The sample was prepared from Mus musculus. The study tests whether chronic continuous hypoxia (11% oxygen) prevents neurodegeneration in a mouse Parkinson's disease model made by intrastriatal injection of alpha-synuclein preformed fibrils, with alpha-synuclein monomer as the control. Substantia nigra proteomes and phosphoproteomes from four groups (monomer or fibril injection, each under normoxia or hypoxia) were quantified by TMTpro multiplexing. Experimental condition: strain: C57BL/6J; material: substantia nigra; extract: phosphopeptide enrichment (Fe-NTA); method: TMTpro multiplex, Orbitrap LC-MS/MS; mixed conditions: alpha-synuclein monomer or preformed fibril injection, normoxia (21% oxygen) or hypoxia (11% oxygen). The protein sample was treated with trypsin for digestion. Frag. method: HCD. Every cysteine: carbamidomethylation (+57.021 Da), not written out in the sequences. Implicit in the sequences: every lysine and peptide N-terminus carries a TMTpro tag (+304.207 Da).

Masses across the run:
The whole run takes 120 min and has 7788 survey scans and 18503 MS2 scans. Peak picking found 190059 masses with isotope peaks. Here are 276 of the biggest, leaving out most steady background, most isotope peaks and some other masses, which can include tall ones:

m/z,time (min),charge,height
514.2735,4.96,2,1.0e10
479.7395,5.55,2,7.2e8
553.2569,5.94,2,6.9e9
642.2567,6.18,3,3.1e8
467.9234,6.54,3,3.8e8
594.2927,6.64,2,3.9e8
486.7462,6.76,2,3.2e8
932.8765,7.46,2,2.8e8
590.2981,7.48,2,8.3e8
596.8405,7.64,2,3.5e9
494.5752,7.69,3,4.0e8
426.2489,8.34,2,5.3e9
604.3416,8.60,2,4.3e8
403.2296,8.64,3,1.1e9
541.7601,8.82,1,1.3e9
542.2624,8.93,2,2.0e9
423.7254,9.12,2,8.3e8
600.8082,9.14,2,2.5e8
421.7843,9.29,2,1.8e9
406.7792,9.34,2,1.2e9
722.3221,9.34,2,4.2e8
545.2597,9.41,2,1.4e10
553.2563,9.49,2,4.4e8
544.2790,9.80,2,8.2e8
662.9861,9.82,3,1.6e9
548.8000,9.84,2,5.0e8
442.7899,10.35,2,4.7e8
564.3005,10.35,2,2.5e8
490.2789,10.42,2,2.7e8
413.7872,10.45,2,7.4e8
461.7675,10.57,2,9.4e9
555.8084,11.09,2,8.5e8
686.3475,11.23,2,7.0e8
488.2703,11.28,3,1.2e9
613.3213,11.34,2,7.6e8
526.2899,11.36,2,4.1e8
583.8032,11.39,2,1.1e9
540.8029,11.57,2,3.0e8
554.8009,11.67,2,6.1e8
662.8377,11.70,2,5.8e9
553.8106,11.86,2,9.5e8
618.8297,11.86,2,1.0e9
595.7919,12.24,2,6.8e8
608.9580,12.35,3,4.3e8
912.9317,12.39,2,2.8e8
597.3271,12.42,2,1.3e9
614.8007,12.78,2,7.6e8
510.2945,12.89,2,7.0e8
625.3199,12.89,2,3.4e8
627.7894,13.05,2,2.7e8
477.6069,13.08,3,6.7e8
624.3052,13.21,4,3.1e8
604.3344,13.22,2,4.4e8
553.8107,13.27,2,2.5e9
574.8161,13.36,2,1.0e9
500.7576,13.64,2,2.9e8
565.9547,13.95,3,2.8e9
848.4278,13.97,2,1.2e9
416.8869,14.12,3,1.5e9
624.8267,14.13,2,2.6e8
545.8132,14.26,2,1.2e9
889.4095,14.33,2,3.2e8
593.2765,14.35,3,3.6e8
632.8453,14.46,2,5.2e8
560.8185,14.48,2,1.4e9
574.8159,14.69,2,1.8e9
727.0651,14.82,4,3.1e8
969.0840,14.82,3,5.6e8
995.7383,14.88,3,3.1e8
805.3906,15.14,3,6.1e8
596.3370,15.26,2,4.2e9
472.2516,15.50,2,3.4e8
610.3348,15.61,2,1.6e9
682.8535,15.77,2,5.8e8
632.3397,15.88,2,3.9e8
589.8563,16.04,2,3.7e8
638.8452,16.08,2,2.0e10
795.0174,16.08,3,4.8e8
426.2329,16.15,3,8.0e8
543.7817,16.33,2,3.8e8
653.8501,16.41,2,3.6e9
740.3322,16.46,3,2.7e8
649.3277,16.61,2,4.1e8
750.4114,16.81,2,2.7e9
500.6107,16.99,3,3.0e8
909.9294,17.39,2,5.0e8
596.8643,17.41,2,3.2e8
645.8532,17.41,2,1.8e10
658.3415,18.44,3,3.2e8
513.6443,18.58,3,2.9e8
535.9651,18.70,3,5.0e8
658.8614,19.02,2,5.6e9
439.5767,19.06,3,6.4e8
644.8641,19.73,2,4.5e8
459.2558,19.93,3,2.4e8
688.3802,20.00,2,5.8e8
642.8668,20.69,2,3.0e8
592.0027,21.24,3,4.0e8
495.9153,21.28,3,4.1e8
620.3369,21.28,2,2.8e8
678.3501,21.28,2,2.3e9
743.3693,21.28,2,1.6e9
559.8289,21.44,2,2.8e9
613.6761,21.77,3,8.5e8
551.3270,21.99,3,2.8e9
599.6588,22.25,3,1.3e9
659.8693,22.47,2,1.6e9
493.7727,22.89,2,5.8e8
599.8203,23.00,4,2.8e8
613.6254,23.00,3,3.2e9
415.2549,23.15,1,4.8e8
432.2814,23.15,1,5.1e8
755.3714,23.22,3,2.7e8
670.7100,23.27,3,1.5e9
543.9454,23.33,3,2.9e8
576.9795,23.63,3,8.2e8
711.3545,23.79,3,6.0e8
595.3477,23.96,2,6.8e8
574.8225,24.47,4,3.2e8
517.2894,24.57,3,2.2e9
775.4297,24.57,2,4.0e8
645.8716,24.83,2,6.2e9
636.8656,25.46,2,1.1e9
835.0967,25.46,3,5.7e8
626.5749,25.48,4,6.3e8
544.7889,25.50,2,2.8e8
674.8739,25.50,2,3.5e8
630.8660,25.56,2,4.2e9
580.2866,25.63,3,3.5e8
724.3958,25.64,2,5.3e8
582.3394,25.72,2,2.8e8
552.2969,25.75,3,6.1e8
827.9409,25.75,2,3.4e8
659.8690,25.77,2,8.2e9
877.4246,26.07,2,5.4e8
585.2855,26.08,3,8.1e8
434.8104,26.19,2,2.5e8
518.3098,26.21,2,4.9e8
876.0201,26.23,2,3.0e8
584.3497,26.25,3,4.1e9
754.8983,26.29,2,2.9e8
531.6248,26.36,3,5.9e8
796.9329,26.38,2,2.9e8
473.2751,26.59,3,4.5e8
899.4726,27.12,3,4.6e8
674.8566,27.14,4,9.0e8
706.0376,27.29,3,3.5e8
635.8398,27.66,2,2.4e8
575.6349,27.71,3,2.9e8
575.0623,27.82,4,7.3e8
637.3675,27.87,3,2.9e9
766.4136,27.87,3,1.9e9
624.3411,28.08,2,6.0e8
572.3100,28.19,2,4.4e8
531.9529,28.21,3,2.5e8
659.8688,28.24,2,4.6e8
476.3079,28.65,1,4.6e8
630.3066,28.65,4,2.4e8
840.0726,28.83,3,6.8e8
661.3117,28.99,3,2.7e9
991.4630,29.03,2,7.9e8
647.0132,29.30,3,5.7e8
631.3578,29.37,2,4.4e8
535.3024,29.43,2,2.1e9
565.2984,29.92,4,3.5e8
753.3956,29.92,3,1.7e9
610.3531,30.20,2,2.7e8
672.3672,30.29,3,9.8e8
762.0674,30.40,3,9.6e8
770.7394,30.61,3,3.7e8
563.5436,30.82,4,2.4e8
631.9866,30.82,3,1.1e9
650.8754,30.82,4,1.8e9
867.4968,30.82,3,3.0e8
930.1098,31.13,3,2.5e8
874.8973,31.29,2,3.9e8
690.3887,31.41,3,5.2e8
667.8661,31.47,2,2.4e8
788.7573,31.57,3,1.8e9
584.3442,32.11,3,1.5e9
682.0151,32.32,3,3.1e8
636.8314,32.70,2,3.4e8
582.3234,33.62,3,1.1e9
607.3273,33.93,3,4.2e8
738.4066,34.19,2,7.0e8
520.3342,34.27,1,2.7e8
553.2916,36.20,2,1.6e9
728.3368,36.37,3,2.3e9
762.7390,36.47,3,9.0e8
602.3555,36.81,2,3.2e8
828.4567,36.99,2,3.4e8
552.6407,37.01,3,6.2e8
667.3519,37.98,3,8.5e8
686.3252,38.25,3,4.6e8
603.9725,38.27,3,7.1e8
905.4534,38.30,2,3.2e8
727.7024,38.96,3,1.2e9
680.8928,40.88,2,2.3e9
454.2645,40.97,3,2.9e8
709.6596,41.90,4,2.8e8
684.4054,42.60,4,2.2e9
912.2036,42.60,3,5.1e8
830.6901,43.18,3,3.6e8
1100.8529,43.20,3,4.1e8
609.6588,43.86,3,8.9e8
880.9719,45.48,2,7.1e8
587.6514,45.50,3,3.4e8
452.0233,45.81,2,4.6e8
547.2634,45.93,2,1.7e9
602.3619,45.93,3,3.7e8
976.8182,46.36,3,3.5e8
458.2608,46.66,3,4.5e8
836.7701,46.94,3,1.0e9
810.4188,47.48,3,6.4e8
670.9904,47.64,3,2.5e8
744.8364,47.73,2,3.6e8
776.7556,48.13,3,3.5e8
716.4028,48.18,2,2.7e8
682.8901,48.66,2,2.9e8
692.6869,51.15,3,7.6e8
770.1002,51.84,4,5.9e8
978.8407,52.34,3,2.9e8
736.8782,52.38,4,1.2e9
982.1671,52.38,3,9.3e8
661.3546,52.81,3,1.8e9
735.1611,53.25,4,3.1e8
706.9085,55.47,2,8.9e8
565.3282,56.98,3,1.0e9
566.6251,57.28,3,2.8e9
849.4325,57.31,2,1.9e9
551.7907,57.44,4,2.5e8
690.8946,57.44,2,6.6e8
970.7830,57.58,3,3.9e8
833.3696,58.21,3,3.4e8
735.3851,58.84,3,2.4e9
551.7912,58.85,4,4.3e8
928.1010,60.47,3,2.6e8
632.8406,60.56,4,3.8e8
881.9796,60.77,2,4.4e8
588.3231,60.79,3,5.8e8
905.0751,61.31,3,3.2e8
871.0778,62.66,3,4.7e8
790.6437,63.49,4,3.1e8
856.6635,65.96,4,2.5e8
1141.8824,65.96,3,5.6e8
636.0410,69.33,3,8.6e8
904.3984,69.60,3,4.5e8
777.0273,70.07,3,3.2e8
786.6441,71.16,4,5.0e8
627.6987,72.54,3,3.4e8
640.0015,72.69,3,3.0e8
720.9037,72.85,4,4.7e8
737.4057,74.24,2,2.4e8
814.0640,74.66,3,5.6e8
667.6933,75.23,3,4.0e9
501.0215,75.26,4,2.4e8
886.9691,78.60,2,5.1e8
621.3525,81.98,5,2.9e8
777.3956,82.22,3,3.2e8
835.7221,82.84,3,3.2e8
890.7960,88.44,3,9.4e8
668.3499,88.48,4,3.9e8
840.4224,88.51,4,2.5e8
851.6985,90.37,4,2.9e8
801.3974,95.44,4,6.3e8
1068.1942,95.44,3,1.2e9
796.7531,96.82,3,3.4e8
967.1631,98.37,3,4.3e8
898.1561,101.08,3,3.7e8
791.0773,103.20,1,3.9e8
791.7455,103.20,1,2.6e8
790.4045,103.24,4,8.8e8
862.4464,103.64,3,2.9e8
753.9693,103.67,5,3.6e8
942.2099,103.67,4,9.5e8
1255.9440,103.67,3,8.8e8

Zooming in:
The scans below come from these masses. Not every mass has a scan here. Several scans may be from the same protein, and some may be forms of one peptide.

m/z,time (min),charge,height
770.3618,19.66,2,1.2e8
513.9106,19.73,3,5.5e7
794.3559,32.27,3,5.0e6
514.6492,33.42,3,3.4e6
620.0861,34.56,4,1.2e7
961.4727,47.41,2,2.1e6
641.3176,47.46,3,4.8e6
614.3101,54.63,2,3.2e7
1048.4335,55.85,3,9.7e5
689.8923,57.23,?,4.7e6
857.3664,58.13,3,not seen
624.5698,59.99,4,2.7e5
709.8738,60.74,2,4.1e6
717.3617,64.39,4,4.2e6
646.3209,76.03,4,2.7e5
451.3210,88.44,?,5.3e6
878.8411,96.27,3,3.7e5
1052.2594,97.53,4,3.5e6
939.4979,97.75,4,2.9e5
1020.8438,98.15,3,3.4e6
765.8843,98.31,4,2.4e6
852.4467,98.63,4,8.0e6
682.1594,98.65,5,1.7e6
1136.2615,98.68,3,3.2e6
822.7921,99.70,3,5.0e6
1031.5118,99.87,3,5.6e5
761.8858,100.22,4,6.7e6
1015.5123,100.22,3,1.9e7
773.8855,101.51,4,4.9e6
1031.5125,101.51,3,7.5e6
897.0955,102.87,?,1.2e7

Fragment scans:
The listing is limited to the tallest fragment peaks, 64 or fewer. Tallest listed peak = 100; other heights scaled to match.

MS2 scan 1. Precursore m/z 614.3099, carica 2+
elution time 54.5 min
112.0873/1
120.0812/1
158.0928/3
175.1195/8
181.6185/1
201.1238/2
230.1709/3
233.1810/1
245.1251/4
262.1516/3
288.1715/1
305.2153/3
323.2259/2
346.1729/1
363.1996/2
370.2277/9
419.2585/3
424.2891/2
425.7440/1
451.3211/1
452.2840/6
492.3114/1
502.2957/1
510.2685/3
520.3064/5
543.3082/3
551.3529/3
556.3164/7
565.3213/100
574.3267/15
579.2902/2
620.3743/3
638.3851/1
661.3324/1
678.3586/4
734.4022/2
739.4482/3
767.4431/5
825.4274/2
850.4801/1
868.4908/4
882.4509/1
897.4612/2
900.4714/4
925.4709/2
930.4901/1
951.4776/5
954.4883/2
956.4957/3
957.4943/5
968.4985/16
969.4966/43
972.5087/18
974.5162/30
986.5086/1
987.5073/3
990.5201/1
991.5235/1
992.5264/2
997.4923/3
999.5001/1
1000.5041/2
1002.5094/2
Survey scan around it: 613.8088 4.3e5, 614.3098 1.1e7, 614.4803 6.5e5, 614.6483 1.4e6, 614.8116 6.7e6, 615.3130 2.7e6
ID: FVS[Phospho]FTSR
Assignment confidence: 0.95
Peak identities:
y1	175.1195
y2	262.1516
y3	363.1996
y4	510.2685
b1	452.2840
b2	551.3529
y1-NH3	158.0928
y2-NH3	245.1251
y3-NH3	346.1729
y5-H3PO4	579.2902
y6-H3PO4	678.3586
b3-H3PO4	620.3743
b4-H3PO4	767.4431
b5-H3PO4	868.4908
a1	424.2891
prec-H3PO4(2+)	565.3213
immonium R-NH3	112.0873
immonium F	120.0812
tag ion	305.2153

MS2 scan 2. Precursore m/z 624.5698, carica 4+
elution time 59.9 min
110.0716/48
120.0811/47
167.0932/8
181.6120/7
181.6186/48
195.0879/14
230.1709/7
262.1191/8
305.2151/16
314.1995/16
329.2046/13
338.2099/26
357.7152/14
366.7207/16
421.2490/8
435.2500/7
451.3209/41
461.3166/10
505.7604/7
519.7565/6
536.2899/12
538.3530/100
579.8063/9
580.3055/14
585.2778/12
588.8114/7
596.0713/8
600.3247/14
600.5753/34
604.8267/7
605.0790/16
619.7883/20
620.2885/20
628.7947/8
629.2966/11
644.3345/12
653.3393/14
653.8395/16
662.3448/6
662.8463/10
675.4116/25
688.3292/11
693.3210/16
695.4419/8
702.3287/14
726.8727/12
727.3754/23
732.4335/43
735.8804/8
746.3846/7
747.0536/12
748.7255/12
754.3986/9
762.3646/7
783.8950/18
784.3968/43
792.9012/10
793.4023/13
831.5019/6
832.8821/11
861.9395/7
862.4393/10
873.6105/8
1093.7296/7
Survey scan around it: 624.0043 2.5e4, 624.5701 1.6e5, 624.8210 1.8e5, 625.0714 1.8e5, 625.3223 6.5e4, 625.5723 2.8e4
ID: RPS[Phospho]QNAMSFFNVGHSK
Assignment confidence: 0.99
Peak identities:
y1	451.3209
y2	538.3530
y3	675.4116
y3(2+)	338.2099
y4	732.4335
y4(2+)	366.7207
y5	831.5019
b1	461.3166
b6(2+)	519.7565
b7(2+)	585.2778
b8(2+)	628.7947
b9(2+)	702.3287
b11(2+)	832.8821
y3-H2O(2+)	329.2046
y4-H2O(2+)	357.7152
b3-H3PO4(2+)	314.1995
b5-H3PO4(2+)	435.2500
b7-H3PO4(2+)	536.2899
b8-H3PO4(2+)	579.8063
b8-H2O(2+)	619.7883
b9-H3PO4(2+)	653.3393
b9-H2O(2+)	693.3210
b10-H3PO4(2+)	726.8727
b11-H3PO4(2+)	783.8950
b13-H3PO4(2+)	861.9395
int(GH-CO)	167.0932
int(GH)	195.0879
int(FN)	262.1191
immonium H	110.0716
immonium F	120.0811
tag ion	305.2151
b8-H2O(2+) iso1	620.2885
b8(2+) iso1	629.2966
b9-H3PO4(2+) iso1	653.8395
b13-H3PO4(2+) iso1	862.4393

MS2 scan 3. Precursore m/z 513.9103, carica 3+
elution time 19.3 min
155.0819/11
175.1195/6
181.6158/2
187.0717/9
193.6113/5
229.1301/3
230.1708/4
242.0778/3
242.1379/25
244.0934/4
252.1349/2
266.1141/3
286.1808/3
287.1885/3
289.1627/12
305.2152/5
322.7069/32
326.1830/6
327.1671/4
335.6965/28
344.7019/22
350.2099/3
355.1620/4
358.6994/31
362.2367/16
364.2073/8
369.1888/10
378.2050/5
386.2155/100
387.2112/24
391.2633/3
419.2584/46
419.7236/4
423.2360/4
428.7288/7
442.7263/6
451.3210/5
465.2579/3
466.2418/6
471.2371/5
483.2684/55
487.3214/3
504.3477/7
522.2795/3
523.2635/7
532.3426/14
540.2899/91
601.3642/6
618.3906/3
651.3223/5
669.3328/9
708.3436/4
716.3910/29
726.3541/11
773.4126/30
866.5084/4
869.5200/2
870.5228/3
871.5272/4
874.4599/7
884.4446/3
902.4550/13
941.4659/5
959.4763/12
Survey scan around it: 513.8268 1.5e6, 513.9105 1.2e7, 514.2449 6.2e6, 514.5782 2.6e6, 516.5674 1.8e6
ID: GGLS[Phospho]DGEGPPGGR
Assignment confidence: 0.99
Peak identities:
y1	175.1195
y3	289.1627
y4	386.2155
y4(2+)	193.6113
y5	483.2684
y5(2+)	242.1379
y6	540.2899
y7	669.3328
y8	726.3541
b1	362.2367
b2	419.2584
b3	532.3426
y4-NH3	369.1888
y5-NH3	466.2418
y6-NH3	523.2635
y7-H2O	651.3223
y8-H2O	708.3436
b4-H3PO4	601.3642
b5-H3PO4	716.3910
b6-H3PO4	773.4126
b7-H3PO4	902.4550
b8-H3PO4	959.4763
a2	391.2633
a3	504.3477
int(GP)	155.0819
int(GE)	187.0717
int(GEG)	244.0934
int(GPP)	252.1349
tag ion	305.2152

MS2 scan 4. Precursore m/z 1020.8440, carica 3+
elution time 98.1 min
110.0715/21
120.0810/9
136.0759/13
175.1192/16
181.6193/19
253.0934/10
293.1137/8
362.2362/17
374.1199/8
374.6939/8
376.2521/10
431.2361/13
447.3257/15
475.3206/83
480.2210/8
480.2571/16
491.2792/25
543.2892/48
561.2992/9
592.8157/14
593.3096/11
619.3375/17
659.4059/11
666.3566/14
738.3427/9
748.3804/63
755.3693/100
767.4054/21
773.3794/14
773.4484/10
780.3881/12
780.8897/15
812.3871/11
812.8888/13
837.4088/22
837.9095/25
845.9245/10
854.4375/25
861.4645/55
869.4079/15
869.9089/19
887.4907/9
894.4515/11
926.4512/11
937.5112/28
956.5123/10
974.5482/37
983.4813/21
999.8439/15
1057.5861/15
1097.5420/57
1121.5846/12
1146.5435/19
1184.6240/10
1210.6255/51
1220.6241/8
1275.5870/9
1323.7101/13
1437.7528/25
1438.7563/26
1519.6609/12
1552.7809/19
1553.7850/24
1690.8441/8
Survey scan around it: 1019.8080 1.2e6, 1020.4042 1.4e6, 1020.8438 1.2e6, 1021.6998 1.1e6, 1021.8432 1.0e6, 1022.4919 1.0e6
ID: ADQELLM[Oxidation]YSHDNIICGITSVAFSR
Assignment confidence: 0.99
Peak identities:
y1	175.1192
y4	480.2571
y6	666.3566
y7	767.4054
y9	937.5112
y10	1097.5420
y11	1210.6255
y12	1323.7101
y13	1437.7528
y14	1552.7809
b1	376.2521
b2	491.2792
b3	619.3375
b4	748.3804
b5	861.4645
b6	974.5482
b7	1121.5846
b11(2+)	812.3871
b12(2+)	869.4079
b7-CH4SO	1057.5861
int(HD)	253.0934
int(HDNI)	480.2210
immonium H	110.0715
immonium F	120.0810
immonium Y	136.0759
b11(2+) iso1	812.8888
b12(2+) iso1	869.9089
y13 iso1	1438.7563
y14 iso1	1553.7850

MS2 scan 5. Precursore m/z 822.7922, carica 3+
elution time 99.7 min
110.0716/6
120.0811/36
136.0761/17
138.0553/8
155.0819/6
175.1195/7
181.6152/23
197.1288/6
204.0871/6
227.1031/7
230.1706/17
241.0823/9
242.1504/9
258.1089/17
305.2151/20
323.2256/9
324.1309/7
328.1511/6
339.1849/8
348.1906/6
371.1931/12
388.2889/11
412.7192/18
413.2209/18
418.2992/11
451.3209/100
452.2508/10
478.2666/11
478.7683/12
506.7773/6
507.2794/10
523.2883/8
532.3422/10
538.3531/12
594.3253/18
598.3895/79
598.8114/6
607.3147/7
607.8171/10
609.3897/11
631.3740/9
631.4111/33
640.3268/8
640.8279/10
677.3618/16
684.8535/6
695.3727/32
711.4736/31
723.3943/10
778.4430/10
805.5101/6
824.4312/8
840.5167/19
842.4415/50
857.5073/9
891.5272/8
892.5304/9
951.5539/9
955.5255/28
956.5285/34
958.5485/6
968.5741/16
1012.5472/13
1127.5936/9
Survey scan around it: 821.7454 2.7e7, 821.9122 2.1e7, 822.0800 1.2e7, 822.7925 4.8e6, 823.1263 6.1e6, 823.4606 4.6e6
ID: M[Oxidation]AATFIGNSTAIQELFK
Assignment confidence: 0.65
Competing matches: MSATFIGNSTAIQELFK (confidence 0.30)
Different peptides fit this precursor.
Peak identities (first sequence):
y1	451.3209
y2	598.3895
y3	711.4736
y4	840.5167
y5	968.5741
b1	452.2508
b2	523.2883
b3	594.3253
b4	695.3727
b5	842.4415
b6	955.5255
b7	1012.5472
y5-NH3	951.5539
b4-CH4SO	631.3740
b4-H2O	677.3618
b5-CH4SO	778.4430
b5-H2O	824.4312
b6-CH4SO	891.5272
int(IQ)	242.1504
int(QE)	258.1089
int(IQE)	371.1931
immonium F	120.0811
tag ion	305.2151
b6-CH4SO iso1	892.5304

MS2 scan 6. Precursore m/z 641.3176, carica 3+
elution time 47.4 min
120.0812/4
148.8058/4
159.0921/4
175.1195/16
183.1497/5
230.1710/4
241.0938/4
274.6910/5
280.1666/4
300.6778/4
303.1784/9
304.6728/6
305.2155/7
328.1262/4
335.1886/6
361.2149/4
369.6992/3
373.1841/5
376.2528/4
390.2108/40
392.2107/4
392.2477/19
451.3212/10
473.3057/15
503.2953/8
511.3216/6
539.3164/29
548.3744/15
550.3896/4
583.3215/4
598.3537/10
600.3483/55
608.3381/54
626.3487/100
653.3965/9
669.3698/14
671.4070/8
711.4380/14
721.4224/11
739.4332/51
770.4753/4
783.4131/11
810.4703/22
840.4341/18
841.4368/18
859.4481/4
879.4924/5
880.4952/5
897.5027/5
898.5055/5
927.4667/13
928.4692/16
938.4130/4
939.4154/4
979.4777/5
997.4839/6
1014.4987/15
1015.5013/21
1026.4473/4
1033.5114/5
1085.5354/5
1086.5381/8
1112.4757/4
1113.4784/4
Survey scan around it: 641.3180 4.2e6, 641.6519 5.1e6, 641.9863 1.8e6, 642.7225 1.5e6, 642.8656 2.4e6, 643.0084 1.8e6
ID: SFSLASSGNS[Phospho]PISQR
Assignment confidence: 0.99
Peak identities:
y1	175.1195
y2	303.1784
y3	390.2108
y4	503.2953
y5	600.3483
y5(2+)	300.6778
y8	938.4130
y10	1112.4757
b1	392.2477
b2	539.3164
b3	626.3487
b4	739.4332
b5	810.4703
b6	897.5027
y3-NH3	373.1841
y5-NH3	583.3215
y6-H3PO4	669.3698
y6-H3PO4(2+)	335.1886
y7-H3PO4	783.4131
y7-H3PO4(2+)	392.2107
y8-H3PO4	840.4341
y9-H3PO4	927.4667
y10-H3PO4	1014.4987
y11-H3PO4	1085.5354
b3-H2O	608.3381
b4-H2O	721.4224
b6-H2O	879.4924
a2	511.3216
a3	598.3537
a4	711.4380
immonium F	120.0812
tag ion	305.2155
y8-H3PO4 iso1	841.4368
b6 iso1	898.5055
y8 iso1	939.4154
y10 iso1	1113.4784

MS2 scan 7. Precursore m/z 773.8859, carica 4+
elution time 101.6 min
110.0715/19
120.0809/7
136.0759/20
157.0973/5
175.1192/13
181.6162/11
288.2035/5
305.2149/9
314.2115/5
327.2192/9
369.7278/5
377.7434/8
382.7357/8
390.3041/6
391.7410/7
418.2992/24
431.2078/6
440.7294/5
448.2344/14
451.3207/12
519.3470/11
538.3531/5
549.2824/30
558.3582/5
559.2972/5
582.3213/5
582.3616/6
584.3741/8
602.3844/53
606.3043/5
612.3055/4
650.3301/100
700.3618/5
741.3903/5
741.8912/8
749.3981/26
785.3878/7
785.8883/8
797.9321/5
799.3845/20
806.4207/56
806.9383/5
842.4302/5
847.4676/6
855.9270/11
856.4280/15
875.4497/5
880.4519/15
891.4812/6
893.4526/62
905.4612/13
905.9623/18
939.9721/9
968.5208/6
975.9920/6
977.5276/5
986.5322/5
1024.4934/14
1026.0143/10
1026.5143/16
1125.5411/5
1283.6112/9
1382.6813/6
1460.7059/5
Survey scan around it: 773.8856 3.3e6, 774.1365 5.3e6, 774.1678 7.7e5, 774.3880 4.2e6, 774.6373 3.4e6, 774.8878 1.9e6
ID: LTT[Phospho]PTYGDLNHLVSATMSGVTTCLR
Assignment confidence: 0.98
Peak identities:
y1	175.1192
y2	288.2035
y3	448.2344
y4	549.2824
y5	650.3301
y6	749.3981
y7	806.4207
y8	893.4526
y9	1024.4934
y10	1125.5411
y12	1283.6112
y13	1382.6813
b1	418.2992
b2	519.3470
b3	700.3618
b10	1460.7059
b11(2+)	799.3845
b12(2+)	855.9270
b13(2+)	905.4612
y3-NH3	431.2078
y8-H2O	875.4497
b3-H3PO4	602.3844
b5-H2O	880.4519
b12-H3PO4(2+)	806.9383
b14-H2O(2+)	939.9721
b16-H2O(2+)	1026.0143
b16-NH3(2+)	1026.5143
a1	390.3041
int(GV)	157.0973
immonium H	110.0715
immonium Y	136.0759
tag ion	305.2149
b12(2+) iso1	856.4280
b13(2+) iso1	905.9623

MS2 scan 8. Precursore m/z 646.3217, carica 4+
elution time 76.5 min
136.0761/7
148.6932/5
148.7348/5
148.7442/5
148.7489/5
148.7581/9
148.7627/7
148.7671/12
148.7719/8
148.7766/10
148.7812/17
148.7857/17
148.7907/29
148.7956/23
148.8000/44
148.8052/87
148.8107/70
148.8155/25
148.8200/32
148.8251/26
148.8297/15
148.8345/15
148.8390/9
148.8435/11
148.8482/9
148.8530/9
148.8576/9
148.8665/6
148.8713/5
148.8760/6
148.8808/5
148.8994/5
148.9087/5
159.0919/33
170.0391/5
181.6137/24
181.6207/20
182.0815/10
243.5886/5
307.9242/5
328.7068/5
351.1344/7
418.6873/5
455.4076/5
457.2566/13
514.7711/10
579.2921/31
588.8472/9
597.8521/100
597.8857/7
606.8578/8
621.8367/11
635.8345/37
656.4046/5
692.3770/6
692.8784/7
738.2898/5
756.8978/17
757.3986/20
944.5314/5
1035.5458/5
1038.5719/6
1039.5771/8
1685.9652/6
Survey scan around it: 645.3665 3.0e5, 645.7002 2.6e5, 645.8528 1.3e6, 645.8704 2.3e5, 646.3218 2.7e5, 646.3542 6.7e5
ID: TIHQEDELIEIQSDTGTWY
Assignment confidence: 0.90
Peak identities:
y1	182.0815
b3	656.4046
b3(2+)	328.7068
b5(2+)	457.2566
b6(2+)	514.7711
b7(2+)	579.2921
b8(2+)	635.8345
b9(2+)	692.3770
b10(2+)	756.8978
immonium Y	136.0761
immonium W	159.0919
b9(2+) iso1	692.8784
b10(2+) iso1	757.3986

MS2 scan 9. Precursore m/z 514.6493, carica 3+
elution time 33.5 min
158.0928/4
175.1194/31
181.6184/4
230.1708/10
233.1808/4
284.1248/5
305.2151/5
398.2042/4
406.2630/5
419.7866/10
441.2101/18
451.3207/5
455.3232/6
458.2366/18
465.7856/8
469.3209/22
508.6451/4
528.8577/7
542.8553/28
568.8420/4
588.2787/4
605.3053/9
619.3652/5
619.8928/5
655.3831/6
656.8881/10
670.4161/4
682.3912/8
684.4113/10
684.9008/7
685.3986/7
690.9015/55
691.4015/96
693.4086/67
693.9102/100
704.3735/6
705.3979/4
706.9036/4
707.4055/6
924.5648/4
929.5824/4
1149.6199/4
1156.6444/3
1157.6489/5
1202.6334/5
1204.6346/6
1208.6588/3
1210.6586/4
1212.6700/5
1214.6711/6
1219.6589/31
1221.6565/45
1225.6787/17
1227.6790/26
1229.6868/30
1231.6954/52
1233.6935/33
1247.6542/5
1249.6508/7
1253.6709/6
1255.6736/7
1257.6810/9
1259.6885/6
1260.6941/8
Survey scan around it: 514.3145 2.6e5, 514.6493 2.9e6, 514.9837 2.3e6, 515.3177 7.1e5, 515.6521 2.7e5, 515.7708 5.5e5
ID: TKVFPGER
Assignment confidence: 0.99
Peak identities:
y1	175.1194
y4	458.2366
y5	605.3053
y6	704.3735
y7(2+)	568.8420
b1	406.2630
b2(2+)	419.7866
b3(2+)	469.3209
b4(2+)	542.8553
b6(2+)	619.8928
b7(2+)	684.4113
y1-NH3	158.0928
y4-NH3	441.2101
y5-NH3	588.2787
prec-H2O(3+)	508.6451
tag ion	305.2151

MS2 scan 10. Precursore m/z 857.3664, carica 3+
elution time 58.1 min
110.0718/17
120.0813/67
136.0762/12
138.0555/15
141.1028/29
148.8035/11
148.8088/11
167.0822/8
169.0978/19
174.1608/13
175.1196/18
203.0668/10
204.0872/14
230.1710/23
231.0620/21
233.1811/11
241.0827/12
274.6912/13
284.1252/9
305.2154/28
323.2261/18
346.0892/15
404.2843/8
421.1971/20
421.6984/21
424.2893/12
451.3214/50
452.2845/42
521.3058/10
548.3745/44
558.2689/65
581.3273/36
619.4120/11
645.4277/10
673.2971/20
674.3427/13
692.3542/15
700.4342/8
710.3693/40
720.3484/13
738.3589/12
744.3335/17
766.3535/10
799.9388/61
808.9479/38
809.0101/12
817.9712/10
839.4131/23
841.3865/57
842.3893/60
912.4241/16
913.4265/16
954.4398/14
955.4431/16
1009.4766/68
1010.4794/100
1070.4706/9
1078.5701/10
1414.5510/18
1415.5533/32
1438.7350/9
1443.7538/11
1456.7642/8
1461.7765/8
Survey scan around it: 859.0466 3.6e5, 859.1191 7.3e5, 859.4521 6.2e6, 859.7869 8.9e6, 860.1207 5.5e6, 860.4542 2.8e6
ID: FEEEDDDDDFPAPADGYYR
Assignment confidence: 0.99
Peak identities:
y1	175.1196
y4	558.2689
y5	673.2971
y6	744.3335
y7	841.3865
y7(2+)	421.1971
y8	912.4241
y9	1009.4766
b1	452.2845
b2	581.3273
b3	710.3693
b4	839.4131
b5	954.4398
b9	1414.5510
b3-H2O	692.3542
a1	424.2893
int(PAD)	284.1252
int(DDD)	346.0892
immonium F	120.0813
immonium Y	136.0762
tag ion	305.2154
y7(2+) iso1	421.6984
y7 iso1	842.3893
y8 iso1	913.4265
b5 iso1	955.4431

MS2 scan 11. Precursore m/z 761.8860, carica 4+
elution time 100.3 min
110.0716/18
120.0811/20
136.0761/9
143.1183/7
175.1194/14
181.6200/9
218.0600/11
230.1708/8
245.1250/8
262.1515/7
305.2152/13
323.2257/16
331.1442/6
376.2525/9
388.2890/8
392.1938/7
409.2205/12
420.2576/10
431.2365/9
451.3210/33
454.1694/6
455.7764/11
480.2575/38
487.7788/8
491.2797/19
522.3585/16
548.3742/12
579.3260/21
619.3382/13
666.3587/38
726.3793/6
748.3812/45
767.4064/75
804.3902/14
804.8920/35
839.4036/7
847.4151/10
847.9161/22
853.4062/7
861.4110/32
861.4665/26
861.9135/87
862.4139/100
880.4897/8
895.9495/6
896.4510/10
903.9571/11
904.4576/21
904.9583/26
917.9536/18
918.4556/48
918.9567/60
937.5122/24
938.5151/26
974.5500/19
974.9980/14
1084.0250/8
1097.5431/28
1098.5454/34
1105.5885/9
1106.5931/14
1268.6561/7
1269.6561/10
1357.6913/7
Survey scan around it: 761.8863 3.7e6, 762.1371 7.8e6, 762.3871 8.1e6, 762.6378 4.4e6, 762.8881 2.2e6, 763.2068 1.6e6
Relative to scan 4, this peptide measures about 16.00 Da lighter. The peaks in common include scan 4's b5, b6, y1, y4, y6, y7, y9 and y10. Moved by the same mass, divided by the ion's charge: scan 4's b7 to 1105.5885, b11(2+) to 804.3902, b12(2+) to 861.4110.
ID: ADQELLMYSHDNIICGITSVAFSR
Assignment confidence: 0.99
Peak identities:
y1	175.1194
y2	262.1515
y3	409.2205
y4	480.2575
y5	579.3260
y6	666.3587
y7	767.4064
y8	880.4897
y9	937.5122
y10	1097.5431
b1	376.2525
b2	491.2797
b3	619.3382
b4	748.3812
b5	861.4665
b6	974.5500
b7	1105.5885
b8	1268.6561
b11(2+)	804.3902
b12(2+)	861.4110
b13(2+)	917.9536
y2-NH3	245.1250
y3-NH3	392.1938
y19-NH3(2+)	1084.0250
int(CG)	218.0600
int(ICG)	331.1442
int(SHDN)	454.1694
immonium H	110.0716
immonium F	120.0811
immonium Y	136.0761
tag ion	305.2152
y9 iso1	938.5151
y10 iso1	1098.5454
b8 iso1	1269.6561

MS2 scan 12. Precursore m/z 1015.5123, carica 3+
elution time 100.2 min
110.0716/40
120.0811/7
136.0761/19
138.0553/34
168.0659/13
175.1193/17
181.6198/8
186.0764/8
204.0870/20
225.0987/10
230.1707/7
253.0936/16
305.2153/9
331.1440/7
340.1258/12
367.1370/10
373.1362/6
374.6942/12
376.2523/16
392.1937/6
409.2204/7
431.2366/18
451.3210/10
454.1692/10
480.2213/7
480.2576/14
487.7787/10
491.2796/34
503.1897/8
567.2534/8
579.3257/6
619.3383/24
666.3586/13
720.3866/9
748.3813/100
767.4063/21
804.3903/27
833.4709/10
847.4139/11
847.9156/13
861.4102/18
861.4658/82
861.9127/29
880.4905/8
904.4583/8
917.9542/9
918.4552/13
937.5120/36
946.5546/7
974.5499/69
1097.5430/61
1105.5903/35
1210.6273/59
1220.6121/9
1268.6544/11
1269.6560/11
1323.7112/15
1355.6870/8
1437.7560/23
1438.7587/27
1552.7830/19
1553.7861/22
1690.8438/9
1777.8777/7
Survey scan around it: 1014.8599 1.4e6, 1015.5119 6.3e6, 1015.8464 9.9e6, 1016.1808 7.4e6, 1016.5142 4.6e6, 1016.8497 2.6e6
Same neutral mass as scan 11, at another charge and at about the same time. Shared peaks include scan 11's y3, y4, y5, y6, y7, y8, y9 and y10.
ID: ADQELLMYSHDNIICGITSVAFSR
Assignment confidence: 0.99
Peak identities:
y1	175.1193
y3	409.2204
y4	480.2576
y5	579.3257
y6	666.3586
y7	767.4063
y8	880.4905
y9	937.5120
y10	1097.5430
y11	1210.6273
y12	1323.7112
y13	1437.7560
y14	1552.7830
b1	376.2523
b2	491.2796
b3	619.3383
b4	748.3813
b5	861.4658
b6	974.5499
b7	1105.5903
b8	1268.6544
b9	1355.6870
b11(2+)	804.3903
b12(2+)	861.4102
b13(2+)	917.9542
y3-NH3	392.1937
a4	720.3866
a5	833.4709
a6	946.5546
int(SH)	225.0987
int(HD)	253.0936
int(ICG)	331.1440
int(SHD)	340.1258
int(HDN)	367.1370
int(DQE)	373.1362
int(SHDN)	454.1692
int(HDNI)	480.2213
int(YSHD)	503.1897
immonium H	110.0716
immonium F	120.0811
immonium Y	136.0761
tag ion	305.2153
b12(2+) iso1	861.9127
b13(2+) iso1	918.4552
b8 iso1	1269.6560
y13 iso1	1438.7587
y14 iso1	1553.7861

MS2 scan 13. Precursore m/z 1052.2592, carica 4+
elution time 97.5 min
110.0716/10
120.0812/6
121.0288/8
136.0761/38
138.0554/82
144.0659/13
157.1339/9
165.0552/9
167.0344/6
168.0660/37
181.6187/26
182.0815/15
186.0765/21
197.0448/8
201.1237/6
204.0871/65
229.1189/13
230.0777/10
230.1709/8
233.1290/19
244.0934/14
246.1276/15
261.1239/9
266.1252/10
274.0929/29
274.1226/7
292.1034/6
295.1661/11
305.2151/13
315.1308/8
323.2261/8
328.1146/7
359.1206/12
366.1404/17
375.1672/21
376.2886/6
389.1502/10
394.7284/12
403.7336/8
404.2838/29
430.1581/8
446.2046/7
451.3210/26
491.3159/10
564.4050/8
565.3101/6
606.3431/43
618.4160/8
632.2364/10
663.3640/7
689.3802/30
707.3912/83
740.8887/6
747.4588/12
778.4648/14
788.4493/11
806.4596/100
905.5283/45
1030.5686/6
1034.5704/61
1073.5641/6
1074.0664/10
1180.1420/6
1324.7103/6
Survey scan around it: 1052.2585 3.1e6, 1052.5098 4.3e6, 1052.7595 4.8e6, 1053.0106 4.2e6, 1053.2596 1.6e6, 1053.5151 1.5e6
ID: VSDTVVEPYNATLSVHQLVENTDETYCIDNEALY
Assignment confidence: 0.90
Peak identities:
y1	182.0815
y2	295.1661
b1	404.2838
b2	491.3159
b3	606.3431
b4	707.3912
b5	806.4596
b6	905.5283
b7	1034.5704
b4-H2O	689.3802
b5-H2O	788.4493
a1	376.2886
a5	778.4648
int(TV)	201.1237
int(VE)	229.1189
int(DN)	230.0777
int(PY-CO)	233.1290
int(EN)	244.0934
int(CI-CO)	246.1276
int(PY)	261.1239
int(HQ)	266.1252
int(CI)	274.1226
int(NEA)	315.1308
int(DNE)	359.1206
int(PYN)	375.1672
int(CID)	389.1502
int(DNEA)	430.1581
int(PYNA)	446.2046
immonium H	110.0716
immonium Y	136.0761
tag ion	305.2151

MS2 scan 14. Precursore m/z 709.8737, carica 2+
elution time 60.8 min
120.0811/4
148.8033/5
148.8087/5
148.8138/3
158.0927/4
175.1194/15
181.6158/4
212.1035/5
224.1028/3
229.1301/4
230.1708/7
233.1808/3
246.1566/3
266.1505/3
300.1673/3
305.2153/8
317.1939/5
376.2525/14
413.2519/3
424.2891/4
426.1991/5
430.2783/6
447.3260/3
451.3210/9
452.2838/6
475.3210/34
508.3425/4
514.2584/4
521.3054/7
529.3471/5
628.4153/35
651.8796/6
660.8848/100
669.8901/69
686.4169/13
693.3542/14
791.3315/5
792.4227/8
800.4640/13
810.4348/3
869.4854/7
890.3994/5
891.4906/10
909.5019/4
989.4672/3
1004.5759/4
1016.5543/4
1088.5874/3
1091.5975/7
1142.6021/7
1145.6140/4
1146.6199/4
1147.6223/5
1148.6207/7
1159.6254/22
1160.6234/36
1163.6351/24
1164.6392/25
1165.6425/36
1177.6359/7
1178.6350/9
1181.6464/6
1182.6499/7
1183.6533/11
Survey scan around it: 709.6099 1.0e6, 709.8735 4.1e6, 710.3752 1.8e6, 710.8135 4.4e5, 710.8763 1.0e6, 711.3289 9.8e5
ID: FS[Phospho]GDVVLAAR
Assignment confidence: 0.99
Peak identities:
y1	175.1194
y2	246.1566
y3	317.1939
y4	430.2783
y5	529.3471
y6	628.4153
y8	800.4640
b1	452.2838
b4	791.3315
b5	890.3994
b6	989.4672
y1-NH3	158.0927
y2-NH3	229.1301
y3-NH3	300.1673
y4-NH3	413.2519
y9-H3PO4	869.4854
b2-H3PO4	521.3054
b4-H3PO4	693.3542
b5-H3PO4	792.4227
b6-H3PO4	891.4906
b7-H3PO4	1004.5759
a1	424.2891
prec-H3PO4(2+)	660.8848
immonium F	120.0811
tag ion	305.2153

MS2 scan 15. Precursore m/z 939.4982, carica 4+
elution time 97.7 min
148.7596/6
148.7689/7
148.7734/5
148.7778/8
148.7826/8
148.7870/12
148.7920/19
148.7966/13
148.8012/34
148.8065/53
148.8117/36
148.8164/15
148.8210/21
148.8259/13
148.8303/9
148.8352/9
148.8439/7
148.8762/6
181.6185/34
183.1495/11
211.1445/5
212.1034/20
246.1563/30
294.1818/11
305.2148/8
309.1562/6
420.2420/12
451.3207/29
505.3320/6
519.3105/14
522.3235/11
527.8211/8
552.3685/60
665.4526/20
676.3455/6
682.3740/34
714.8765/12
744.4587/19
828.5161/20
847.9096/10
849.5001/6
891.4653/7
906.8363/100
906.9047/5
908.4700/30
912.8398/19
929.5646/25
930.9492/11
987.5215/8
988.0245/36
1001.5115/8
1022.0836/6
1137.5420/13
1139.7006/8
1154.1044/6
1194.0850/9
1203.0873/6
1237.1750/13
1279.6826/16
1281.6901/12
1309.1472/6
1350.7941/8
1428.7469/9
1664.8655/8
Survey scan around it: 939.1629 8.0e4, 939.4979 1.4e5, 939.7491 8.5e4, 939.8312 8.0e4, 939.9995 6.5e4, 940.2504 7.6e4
ID: DVYPEPPSRT[Phospho]PAPSPQTSLPNPITYLTK
Assignment confidence: 0.45
Competing matches: DVYPEPPS[Phospho]RTPAPSPQTSLPNPITYLTK (confidence 0.40)
The peaks do not settle the modification site.
Peak identities (first sequence):
y1	451.3207
y2	552.3685
y3	665.4526
y4	828.5161
y5	929.5646
y7	1139.7006
y9	1350.7941
b1	420.2420
b2	519.3105
b3	682.3740
b5	908.4700
b12(2+)	847.9096
b19(2+)	1203.0873
y16-H2O(2+)	1022.0836
b10-H3PO4	1428.7469
b10-H3PO4(2+)	714.8765
b14-H2O(2+)	930.9492
b18-H2O(2+)	1137.5420
b19-H3PO4(2+)	1154.1044
b19-H2O(2+)	1194.0850
int(PNP)	309.1562
tag ion	305.2148

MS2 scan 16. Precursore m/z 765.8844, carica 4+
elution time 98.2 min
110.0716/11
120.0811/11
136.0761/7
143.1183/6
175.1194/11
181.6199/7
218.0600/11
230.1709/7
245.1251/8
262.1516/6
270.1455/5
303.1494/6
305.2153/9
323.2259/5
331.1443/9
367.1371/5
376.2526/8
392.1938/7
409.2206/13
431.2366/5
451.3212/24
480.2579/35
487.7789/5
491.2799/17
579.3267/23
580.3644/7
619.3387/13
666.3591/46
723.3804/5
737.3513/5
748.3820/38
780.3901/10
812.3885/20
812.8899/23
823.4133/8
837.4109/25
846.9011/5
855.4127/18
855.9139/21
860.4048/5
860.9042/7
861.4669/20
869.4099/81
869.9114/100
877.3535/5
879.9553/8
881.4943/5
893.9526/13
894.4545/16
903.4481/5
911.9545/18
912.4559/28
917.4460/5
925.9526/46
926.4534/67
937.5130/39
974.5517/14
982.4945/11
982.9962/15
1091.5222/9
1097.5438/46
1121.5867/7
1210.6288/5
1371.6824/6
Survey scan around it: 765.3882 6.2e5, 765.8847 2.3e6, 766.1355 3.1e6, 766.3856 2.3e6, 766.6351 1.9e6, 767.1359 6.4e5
Same neutral mass as scan 4, at another charge and at about the same time. The peaks in common include scan 4's b11(2+), b12(2+), y1, y4, y6, y9, y10 and y11.
ID: ADQELLM[Oxidation]YSHDNIICGITSVAFSR
Assignment confidence: 0.99
Peak identities:
y1	175.1194
y2	262.1516
y3	409.2206
y4	480.2579
y5	579.3267
y6	666.3591
y9	937.5130
y10	1097.5438
y11	1210.6288
b1	376.2526
b2	491.2799
b3	619.3387
b4	748.3820
b5	861.4669
b6	974.5517
b7	1121.5867
b9	1371.6824
b11(2+)	812.3885
b12(2+)	869.4099
b13(2+)	925.9526
b14(2+)	982.4945
y2-NH3	245.1251
y3-NH3	392.1938
y19-H2O(2+)	1091.5222
b12-H2O(2+)	860.4048
b12-NH3(2+)	860.9042
b13-NH3(2+)	917.4460
int(CG)	218.0600
int(ICG)	331.1443
int(HDN)	367.1371
immonium H	110.0716
immonium F	120.0811
immonium Y	136.0761
tag ion	305.2153
b11(2+) iso1	812.8899
b12(2+) iso1	869.9114
b13(2+) iso1	926.4534
b14(2+) iso1	982.9962

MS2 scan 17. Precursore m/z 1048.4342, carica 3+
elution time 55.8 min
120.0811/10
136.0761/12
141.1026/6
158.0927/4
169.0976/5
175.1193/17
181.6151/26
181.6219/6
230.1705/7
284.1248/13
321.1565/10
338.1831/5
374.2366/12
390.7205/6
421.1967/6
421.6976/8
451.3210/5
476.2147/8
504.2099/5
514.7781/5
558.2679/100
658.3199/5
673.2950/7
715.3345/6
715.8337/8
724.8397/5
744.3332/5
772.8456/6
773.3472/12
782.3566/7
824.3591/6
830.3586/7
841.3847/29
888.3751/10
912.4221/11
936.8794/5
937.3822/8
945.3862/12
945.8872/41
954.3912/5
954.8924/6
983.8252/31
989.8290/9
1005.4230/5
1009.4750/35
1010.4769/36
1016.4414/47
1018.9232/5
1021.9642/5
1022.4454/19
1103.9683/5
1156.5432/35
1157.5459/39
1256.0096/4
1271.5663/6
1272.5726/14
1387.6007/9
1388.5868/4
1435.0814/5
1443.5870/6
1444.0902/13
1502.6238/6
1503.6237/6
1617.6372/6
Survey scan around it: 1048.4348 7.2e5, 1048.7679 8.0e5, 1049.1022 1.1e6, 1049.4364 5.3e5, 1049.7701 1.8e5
Against scan 10, this peptide measures about 573.20 Da heavier. The peaks in common include scan 10's y1, y4, y5, y6, y7, y7(2+), y8 and y9.
ID: S[Phospho]YSRFEEEDDDDDFPAPADGYYR
Assignment confidence: 0.70
Competing matches: SYS[Phospho]RFEEEDDDDDFPAPADGYYR (confidence 0.25)
The peaks do not settle the modification site.
Peak identities (first sequence):
y1	175.1193
y2	338.1831
y4	558.2679
y5	673.2950
y6	744.3332
y7	841.3847
y7(2+)	421.1967
y8	912.4221
y9	1009.4750
y10	1156.5432
y11	1271.5663
y1-NH3	158.0927
y2-NH3	321.1565
y7-NH3	824.3591
b4-H3PO4(2+)	390.7205
b9-H3PO4(2+)	715.3345
b10-H3PO4(2+)	772.8456
b11-H3PO4(2+)	830.3586
b13-H3PO4(2+)	945.3862
b14-H3PO4(2+)	1018.9232
int(PA-CO)	141.1026
int(PA)	169.0976
int(PAD)	284.1248
int(PADGY)	504.2099
immonium F	120.0811
immonium Y	136.0761
b9-H3PO4(2+) iso1	715.8337
b10-H3PO4(2+) iso1	773.3472
y9 iso1	1010.4769
y10 iso1	1157.5459

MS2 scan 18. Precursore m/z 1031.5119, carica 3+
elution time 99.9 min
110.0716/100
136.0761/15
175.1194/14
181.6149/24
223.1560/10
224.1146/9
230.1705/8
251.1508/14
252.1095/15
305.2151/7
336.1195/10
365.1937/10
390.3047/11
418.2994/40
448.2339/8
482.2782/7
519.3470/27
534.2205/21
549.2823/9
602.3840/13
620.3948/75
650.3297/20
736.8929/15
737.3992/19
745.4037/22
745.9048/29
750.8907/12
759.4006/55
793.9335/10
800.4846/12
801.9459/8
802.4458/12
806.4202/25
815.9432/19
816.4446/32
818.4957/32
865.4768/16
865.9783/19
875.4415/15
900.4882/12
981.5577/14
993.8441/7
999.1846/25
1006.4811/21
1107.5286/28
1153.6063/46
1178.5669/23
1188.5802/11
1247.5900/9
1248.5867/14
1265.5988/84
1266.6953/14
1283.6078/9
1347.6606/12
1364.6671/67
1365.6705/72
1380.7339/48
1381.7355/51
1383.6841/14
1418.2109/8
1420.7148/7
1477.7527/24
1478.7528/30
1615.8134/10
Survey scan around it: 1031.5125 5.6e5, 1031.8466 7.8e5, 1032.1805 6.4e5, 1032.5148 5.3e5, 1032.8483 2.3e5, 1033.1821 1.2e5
Same neutral mass as scan 7, at another charge, but 2 min earlier. A modification may sit on another residue here, which would move the fragments between the two sites. Recurring here: scan 7's b1, b2, y1, y3, y4, y5 and y7.
ID: LTTPTYGDLNHLVSATMS[Phospho]GVTTCLR
Assignment confidence: 0.99
Peak identities:
y1	175.1194
y3	448.2339
y4	549.2823
y5	650.3297
y7	806.4202
b1	418.2994
b2	519.3470
b3	620.3948
b5	818.4957
b6	981.5577
b8	1153.6063
b9	1266.6953
b10	1380.7339
b11(2+)	759.4006
b12(2+)	815.9432
b13(2+)	865.4768
y8-H3PO4	875.4415
y9-H3PO4	1006.4811
y10-H3PO4	1107.5286
y11-H3PO4	1178.5669
y12-H3PO4	1265.5988
y13-H3PO4	1364.6671
y14-H3PO4	1477.7527
b3-H2O	602.3840
b5-H2O	800.4846
b11-NH3(2+)	750.8907
b14-NH3(2+)	900.4882
a1	390.3047
int(HL-CO)	223.1560
int(NH-CO)	224.1146
int(HL)	251.1508
int(NH)	252.1095
int(YGD)	336.1195
int(LNH)	365.1937
int(PTYGD)	534.2205
immonium H	110.0716
immonium Y	136.0761
tag ion	305.2151
b12(2+) iso1	816.4446
b13(2+) iso1	865.9783
y13-H3PO4 iso1	1365.6705
b10 iso1	1381.7355
y14-H3PO4 iso1	1478.7528

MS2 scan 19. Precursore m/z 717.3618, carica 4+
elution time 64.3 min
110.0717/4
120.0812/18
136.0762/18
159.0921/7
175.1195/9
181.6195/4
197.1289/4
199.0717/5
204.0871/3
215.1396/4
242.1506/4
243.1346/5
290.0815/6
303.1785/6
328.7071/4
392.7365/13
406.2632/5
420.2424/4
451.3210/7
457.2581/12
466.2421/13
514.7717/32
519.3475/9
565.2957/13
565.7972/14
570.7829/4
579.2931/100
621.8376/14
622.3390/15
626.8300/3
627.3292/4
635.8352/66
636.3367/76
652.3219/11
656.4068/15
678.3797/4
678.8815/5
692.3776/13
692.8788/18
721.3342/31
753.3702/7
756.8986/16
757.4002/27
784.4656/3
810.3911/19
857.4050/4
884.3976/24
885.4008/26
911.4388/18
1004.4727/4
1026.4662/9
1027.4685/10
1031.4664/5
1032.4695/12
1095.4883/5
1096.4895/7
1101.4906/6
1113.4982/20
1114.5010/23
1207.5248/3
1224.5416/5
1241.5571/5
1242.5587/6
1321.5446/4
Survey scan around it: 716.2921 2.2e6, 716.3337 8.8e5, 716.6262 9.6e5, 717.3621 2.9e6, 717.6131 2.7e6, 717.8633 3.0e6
Relative to scan 8, the neutral mass is about 284.16 Da heavier. The peaks in common include scan 8's b3, b3(2+), b5(2+), b6(2+), b7(2+), b8(2+), b9(2+) and b10(2+). Moved by the same mass: scan 8's y1 to 466.2421 (y3 here).
ID: TIHQEDELIEIQSDTGTWYQR
Assignment confidence: 0.99
Peak identities:
y1	175.1195
y2	303.1785
y3	466.2421
y4	652.3219
y5	753.3702
y6	810.3911
y7	911.4388
y8	1026.4662
y9	1113.4982
y10	1241.5571
b1	406.2632
b2	519.3475
b3	656.4068
b3(2+)	328.7071
b4	784.4656
b4(2+)	392.7365
b5(2+)	457.2581
b6(2+)	514.7717
b7(2+)	579.2931
b8(2+)	635.8352
b9(2+)	692.3776
b10(2+)	756.8986
y9-H2O	1095.4883
y10-NH3	1224.5416
b7-NH3(2+)	570.7829
b8-H2O(2+)	626.8300
int(EL-CO)	215.1396
int(IQ)	242.1506
int(EL)	243.1346
immonium H	110.0717
immonium Y	136.0762
immonium W	159.0921
b8-H2O(2+) iso1	627.3292
b8(2+) iso1	636.3367
b9(2+) iso1	692.8788
b10(2+) iso1	757.4002
y8 iso1	1027.4685
y9-H2O iso1	1096.4895
y9 iso1	1114.5010
y10 iso1	1242.5587

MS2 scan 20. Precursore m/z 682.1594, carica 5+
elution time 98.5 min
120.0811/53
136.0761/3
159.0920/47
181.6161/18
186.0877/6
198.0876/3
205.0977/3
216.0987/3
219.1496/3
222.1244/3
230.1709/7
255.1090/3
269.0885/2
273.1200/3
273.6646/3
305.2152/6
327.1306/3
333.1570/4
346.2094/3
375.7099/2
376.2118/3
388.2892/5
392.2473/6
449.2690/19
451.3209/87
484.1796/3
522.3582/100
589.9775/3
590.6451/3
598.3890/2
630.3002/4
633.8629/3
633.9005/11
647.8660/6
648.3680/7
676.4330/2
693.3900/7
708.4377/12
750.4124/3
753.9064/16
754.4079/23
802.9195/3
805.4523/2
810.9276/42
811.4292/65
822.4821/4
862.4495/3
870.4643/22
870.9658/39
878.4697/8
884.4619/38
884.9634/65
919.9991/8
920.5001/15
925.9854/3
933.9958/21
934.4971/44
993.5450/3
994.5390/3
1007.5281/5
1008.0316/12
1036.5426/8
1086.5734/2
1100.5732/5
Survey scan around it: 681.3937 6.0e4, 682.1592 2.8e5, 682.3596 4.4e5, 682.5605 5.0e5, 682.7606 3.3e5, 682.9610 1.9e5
ID: SGPFGQIFRPDNFVFGQSGAGNNWAK
Assignment confidence: 0.99
Peak identities:
y1	451.3209
y2	522.3582
y3	708.4377
y4	822.4821
y6	993.5450
b1	392.2473
b2	449.2690
b4	693.3900
b5	750.4124
b6	878.4697
b9(2+)	647.8660
b11(2+)	753.9064
b12(2+)	810.9276
b13(2+)	884.4619
b14(2+)	933.9958
b15(2+)	1007.5281
y3-NH3(2+)	346.2094
y4-NH3	805.4523
y13-H2O(2+)	811.4292
y14-H2O(2+)	884.9634
int(GQ)	186.0877
int(QS-H2O)	198.0876
int(FG)	205.0977
int(QS)	216.0987
int(GQS-H2O)	255.1090
int(GQS)	273.1200
int(PDN)	327.1306
int(FGQ)	333.1570
immonium F	120.0811
immonium W	159.0920
tag ion	305.2152
b9(2+) iso1	648.3680
b11(2+) iso1	754.4079
b14(2+) iso1	934.4971

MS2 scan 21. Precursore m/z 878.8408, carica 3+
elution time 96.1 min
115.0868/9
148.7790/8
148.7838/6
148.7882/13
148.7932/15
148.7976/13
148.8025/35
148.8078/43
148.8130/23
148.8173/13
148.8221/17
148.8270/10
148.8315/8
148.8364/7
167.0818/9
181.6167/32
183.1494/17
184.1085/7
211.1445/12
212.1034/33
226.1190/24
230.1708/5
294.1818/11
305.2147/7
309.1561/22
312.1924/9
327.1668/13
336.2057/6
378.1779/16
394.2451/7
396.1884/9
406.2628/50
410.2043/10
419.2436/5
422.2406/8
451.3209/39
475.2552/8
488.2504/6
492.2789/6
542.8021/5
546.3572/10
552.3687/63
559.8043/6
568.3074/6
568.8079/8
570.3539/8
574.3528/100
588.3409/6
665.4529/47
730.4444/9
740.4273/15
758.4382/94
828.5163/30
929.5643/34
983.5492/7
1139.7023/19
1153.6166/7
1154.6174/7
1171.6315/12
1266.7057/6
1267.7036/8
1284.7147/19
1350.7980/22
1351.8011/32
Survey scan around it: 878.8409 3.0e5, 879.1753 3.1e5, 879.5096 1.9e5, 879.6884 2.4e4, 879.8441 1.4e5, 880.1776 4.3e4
ID: TPAPSPQTSLPNPITYLTK
Assignment confidence: 0.99
Peak identities:
y1	451.3209
y2	552.3687
y3	665.4529
y4	828.5163
y5	929.5643
y7	1139.7023
y7(2+)	570.3539
y9	1350.7980
b1	406.2628
b3	574.3528
b5	758.4382
b7	983.5492
b9	1171.6315
b10	1284.7147
b5-H2O	740.4273
b9-H2O	1153.6166
b10-H2O	1266.7057
a3	546.3572
a5	730.4444
int(LP-CO)	183.1494
int(PN-CO)	184.1085
int(LP)	211.1445
int(PN)	212.1034
int(PQ)	226.1190
int(PIT-H2O)	294.1818
int(PNP)	309.1561
int(PIT)	312.1924
int(PQT)	327.1668
int(PSPQ)	410.2043
int(LPNP)	422.2406
int(PITY)	475.2552
int(PITYL)	588.3409
tag ion	305.2147
b9-H2O iso1	1154.6174
b10-H2O iso1	1267.7036
y9 iso1	1351.8011

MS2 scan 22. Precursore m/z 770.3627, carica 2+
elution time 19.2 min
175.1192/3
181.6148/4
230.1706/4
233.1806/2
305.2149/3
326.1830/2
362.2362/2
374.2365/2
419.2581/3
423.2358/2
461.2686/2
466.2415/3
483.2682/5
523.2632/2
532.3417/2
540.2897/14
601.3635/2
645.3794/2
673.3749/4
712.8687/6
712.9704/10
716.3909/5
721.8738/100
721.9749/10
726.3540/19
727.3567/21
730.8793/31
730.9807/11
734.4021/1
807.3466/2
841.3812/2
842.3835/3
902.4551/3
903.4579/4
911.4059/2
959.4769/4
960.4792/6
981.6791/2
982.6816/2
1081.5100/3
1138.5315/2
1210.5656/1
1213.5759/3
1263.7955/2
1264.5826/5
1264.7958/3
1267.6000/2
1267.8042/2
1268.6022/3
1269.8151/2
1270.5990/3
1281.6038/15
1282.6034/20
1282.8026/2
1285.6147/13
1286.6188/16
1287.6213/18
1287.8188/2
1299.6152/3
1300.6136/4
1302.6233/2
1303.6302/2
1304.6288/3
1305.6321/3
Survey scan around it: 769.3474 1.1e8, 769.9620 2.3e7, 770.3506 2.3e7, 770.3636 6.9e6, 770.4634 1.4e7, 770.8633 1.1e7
The same neutral mass as scan 3, in a different charge state and at about the same time. Shared peaks include scan 3's b1, b2, b3, y1, y5, y6 and y8.
ID: GGLS[Phospho]DGEGPPGGR
Assignment confidence: 0.99
Peak identities:
y1	175.1192
y5	483.2682
y6	540.2897
y8	726.3540
y9	841.3812
b1	362.2362
b2	419.2581
b3	532.3417
y5-NH3	466.2415
y6-NH3	523.2632
b4-H3PO4	601.3635
b5-H3PO4	716.3909
b7-H3PO4	902.4551
b8-H3PO4	959.4769
tag ion	305.2149

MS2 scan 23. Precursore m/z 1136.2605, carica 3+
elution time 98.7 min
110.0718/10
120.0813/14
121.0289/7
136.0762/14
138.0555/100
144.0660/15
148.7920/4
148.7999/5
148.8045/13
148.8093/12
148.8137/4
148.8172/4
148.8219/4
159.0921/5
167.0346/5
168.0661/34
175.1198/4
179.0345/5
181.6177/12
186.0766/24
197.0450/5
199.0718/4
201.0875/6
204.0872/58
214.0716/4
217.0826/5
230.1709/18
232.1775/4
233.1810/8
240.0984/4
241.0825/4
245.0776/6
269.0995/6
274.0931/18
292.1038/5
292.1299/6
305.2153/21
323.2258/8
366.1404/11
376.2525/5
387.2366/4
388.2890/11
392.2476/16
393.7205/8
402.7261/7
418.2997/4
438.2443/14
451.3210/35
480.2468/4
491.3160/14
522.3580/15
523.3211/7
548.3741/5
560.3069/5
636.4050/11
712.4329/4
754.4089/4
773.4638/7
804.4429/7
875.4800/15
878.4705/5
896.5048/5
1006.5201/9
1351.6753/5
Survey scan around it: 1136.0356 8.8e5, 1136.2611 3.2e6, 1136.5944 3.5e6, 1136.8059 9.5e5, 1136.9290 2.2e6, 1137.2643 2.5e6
The same neutral mass as scan 20, at another charge and at about the same time. Shared peaks include that scan's b1, b6, y1 and y2.
ID: SGPFGQIFRPDNFVFGQSGAGNNWAK
Assignment confidence: 0.60
Peak identities:
y1	451.3210
y2	522.3580
b1	392.2476
b6	878.4705
immonium F	120.0813
immonium W	159.0921
tag ion	305.2153

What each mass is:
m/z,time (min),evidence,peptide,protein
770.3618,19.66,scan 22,GGLS[Phospho]DGEGPPGGR,Sv2a
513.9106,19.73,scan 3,GGLS[Phospho]DGEGPPGGR,Sv2a
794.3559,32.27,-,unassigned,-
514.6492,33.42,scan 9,TKVFPGER,Sv2a
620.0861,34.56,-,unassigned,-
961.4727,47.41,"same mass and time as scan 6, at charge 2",SFSLASSGNS[Phospho]PISQR,Osbpl11
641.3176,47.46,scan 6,SFSLASSGNS[Phospho]PISQR,Osbpl11
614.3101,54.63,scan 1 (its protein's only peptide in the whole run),FVS[Phospho]FTSR,Ngef (rests on one peptide)
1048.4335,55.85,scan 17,S[Phospho]YSRFEEEDDDDDFPAPADGYYR (site uncertain),Sv2a
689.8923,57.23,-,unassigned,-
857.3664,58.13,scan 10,FEEEDDDDDFPAPADGYYR,Sv2a
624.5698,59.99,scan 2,RPS[Phospho]QNAMSFFNVGHSK,Osbpl11
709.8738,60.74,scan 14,FS[Phospho]GDVVLAAR,Cbr1
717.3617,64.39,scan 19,TIHQEDELIEIQSDTGTWYQR,Sv2a
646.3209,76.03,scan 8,TIHQEDELIEIQSDTGTWY,Sv2a
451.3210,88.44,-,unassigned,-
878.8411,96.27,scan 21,TPAPSPQTSLPNPITYLTK,Ndufb10
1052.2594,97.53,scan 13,VSDTVVEPYNATLSVHQLVENTDETYCIDNEALY,Tubb4a (or a close relative)
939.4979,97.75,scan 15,DVYPEPPSRT[Phospho]PAPSPQTSLPNPITYLTK (site uncertain),Ndufb10
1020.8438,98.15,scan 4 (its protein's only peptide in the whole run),ADQELLM[Oxidation]YSHDNIICGITSVAFSR,Gnb2 (rests on one peptide)
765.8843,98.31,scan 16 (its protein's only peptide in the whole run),ADQELLM[Oxidation]YSHDNIICGITSVAFSR,Gnb2 (rests on one peptide)
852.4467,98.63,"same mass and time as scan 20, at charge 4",SGPFGQIFRPDNFVFGQSGAGNNWAK,Tubb4a (or a close relative)
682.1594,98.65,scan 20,SGPFGQIFRPDNFVFGQSGAGNNWAK,Tubb4a (or a close relative)
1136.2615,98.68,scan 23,SGPFGQIFRPDNFVFGQSGAGNNWAK (uncertain),"Tubb4a (or a close relative), if the peptide is right"
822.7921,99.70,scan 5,M[Oxidation]AATFIGNSTAIQELFK (uncertain),"Tubb4a, if the peptide is right"
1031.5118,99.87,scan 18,LTTPTYGDLNHLVSATMS[Phospho]GVTTCLR,Tubb4a (or a close relative)
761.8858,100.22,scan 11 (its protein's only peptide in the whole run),ADQELLMYSHDNIICGITSVAFSR,Gnb2 (rests on one peptide)
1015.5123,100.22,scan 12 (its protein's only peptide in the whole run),ADQELLMYSHDNIICGITSVAFSR,Gnb2 (rests on one peptide)
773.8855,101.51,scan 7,LTT[Phospho]PTYGDLNHLVSATMSGVTTCLR,Tubb4a (or a close relative)
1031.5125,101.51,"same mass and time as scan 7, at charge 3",LTT[Phospho]PTYGDLNHLVSATMSGVTTCLR,Tubb4a (or a close relative)
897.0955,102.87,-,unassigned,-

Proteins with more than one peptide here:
- Scans 2 and 6: 2 peptides of Oxysterol-binding protein-related protein 11 (Osbpl11, Q8CI95). These scans cover residues 177-207 of its 751 residues.
- Scans 3, 8, 9, 10, 17, 19 and 22: 6 peptides of Synaptic vesicle glycoprotein 2A (Sv2a, Q9JIS5). These scans cover residues 45-67, 124-136, 399-419 and 484-491 of its 742 residues.
- Scans 7, 13, 18 and 20: 3 peptides of Tubulin beta-4A chain (Tubb4a, Q9D6F9). These scans cover residues 78-103, 175-208 and 217-241 of its 444 residues. Each could also come from a close relative. Scans 5 and 23 may belong here too.
- Scans 15 and 21: 2 peptides of NADH dehydrogenase [ubiquinone] 1 beta subcomplex subunit 10 (Ndufb10, Q9DCS9). These scans cover residues 8-35 of its 176 residues.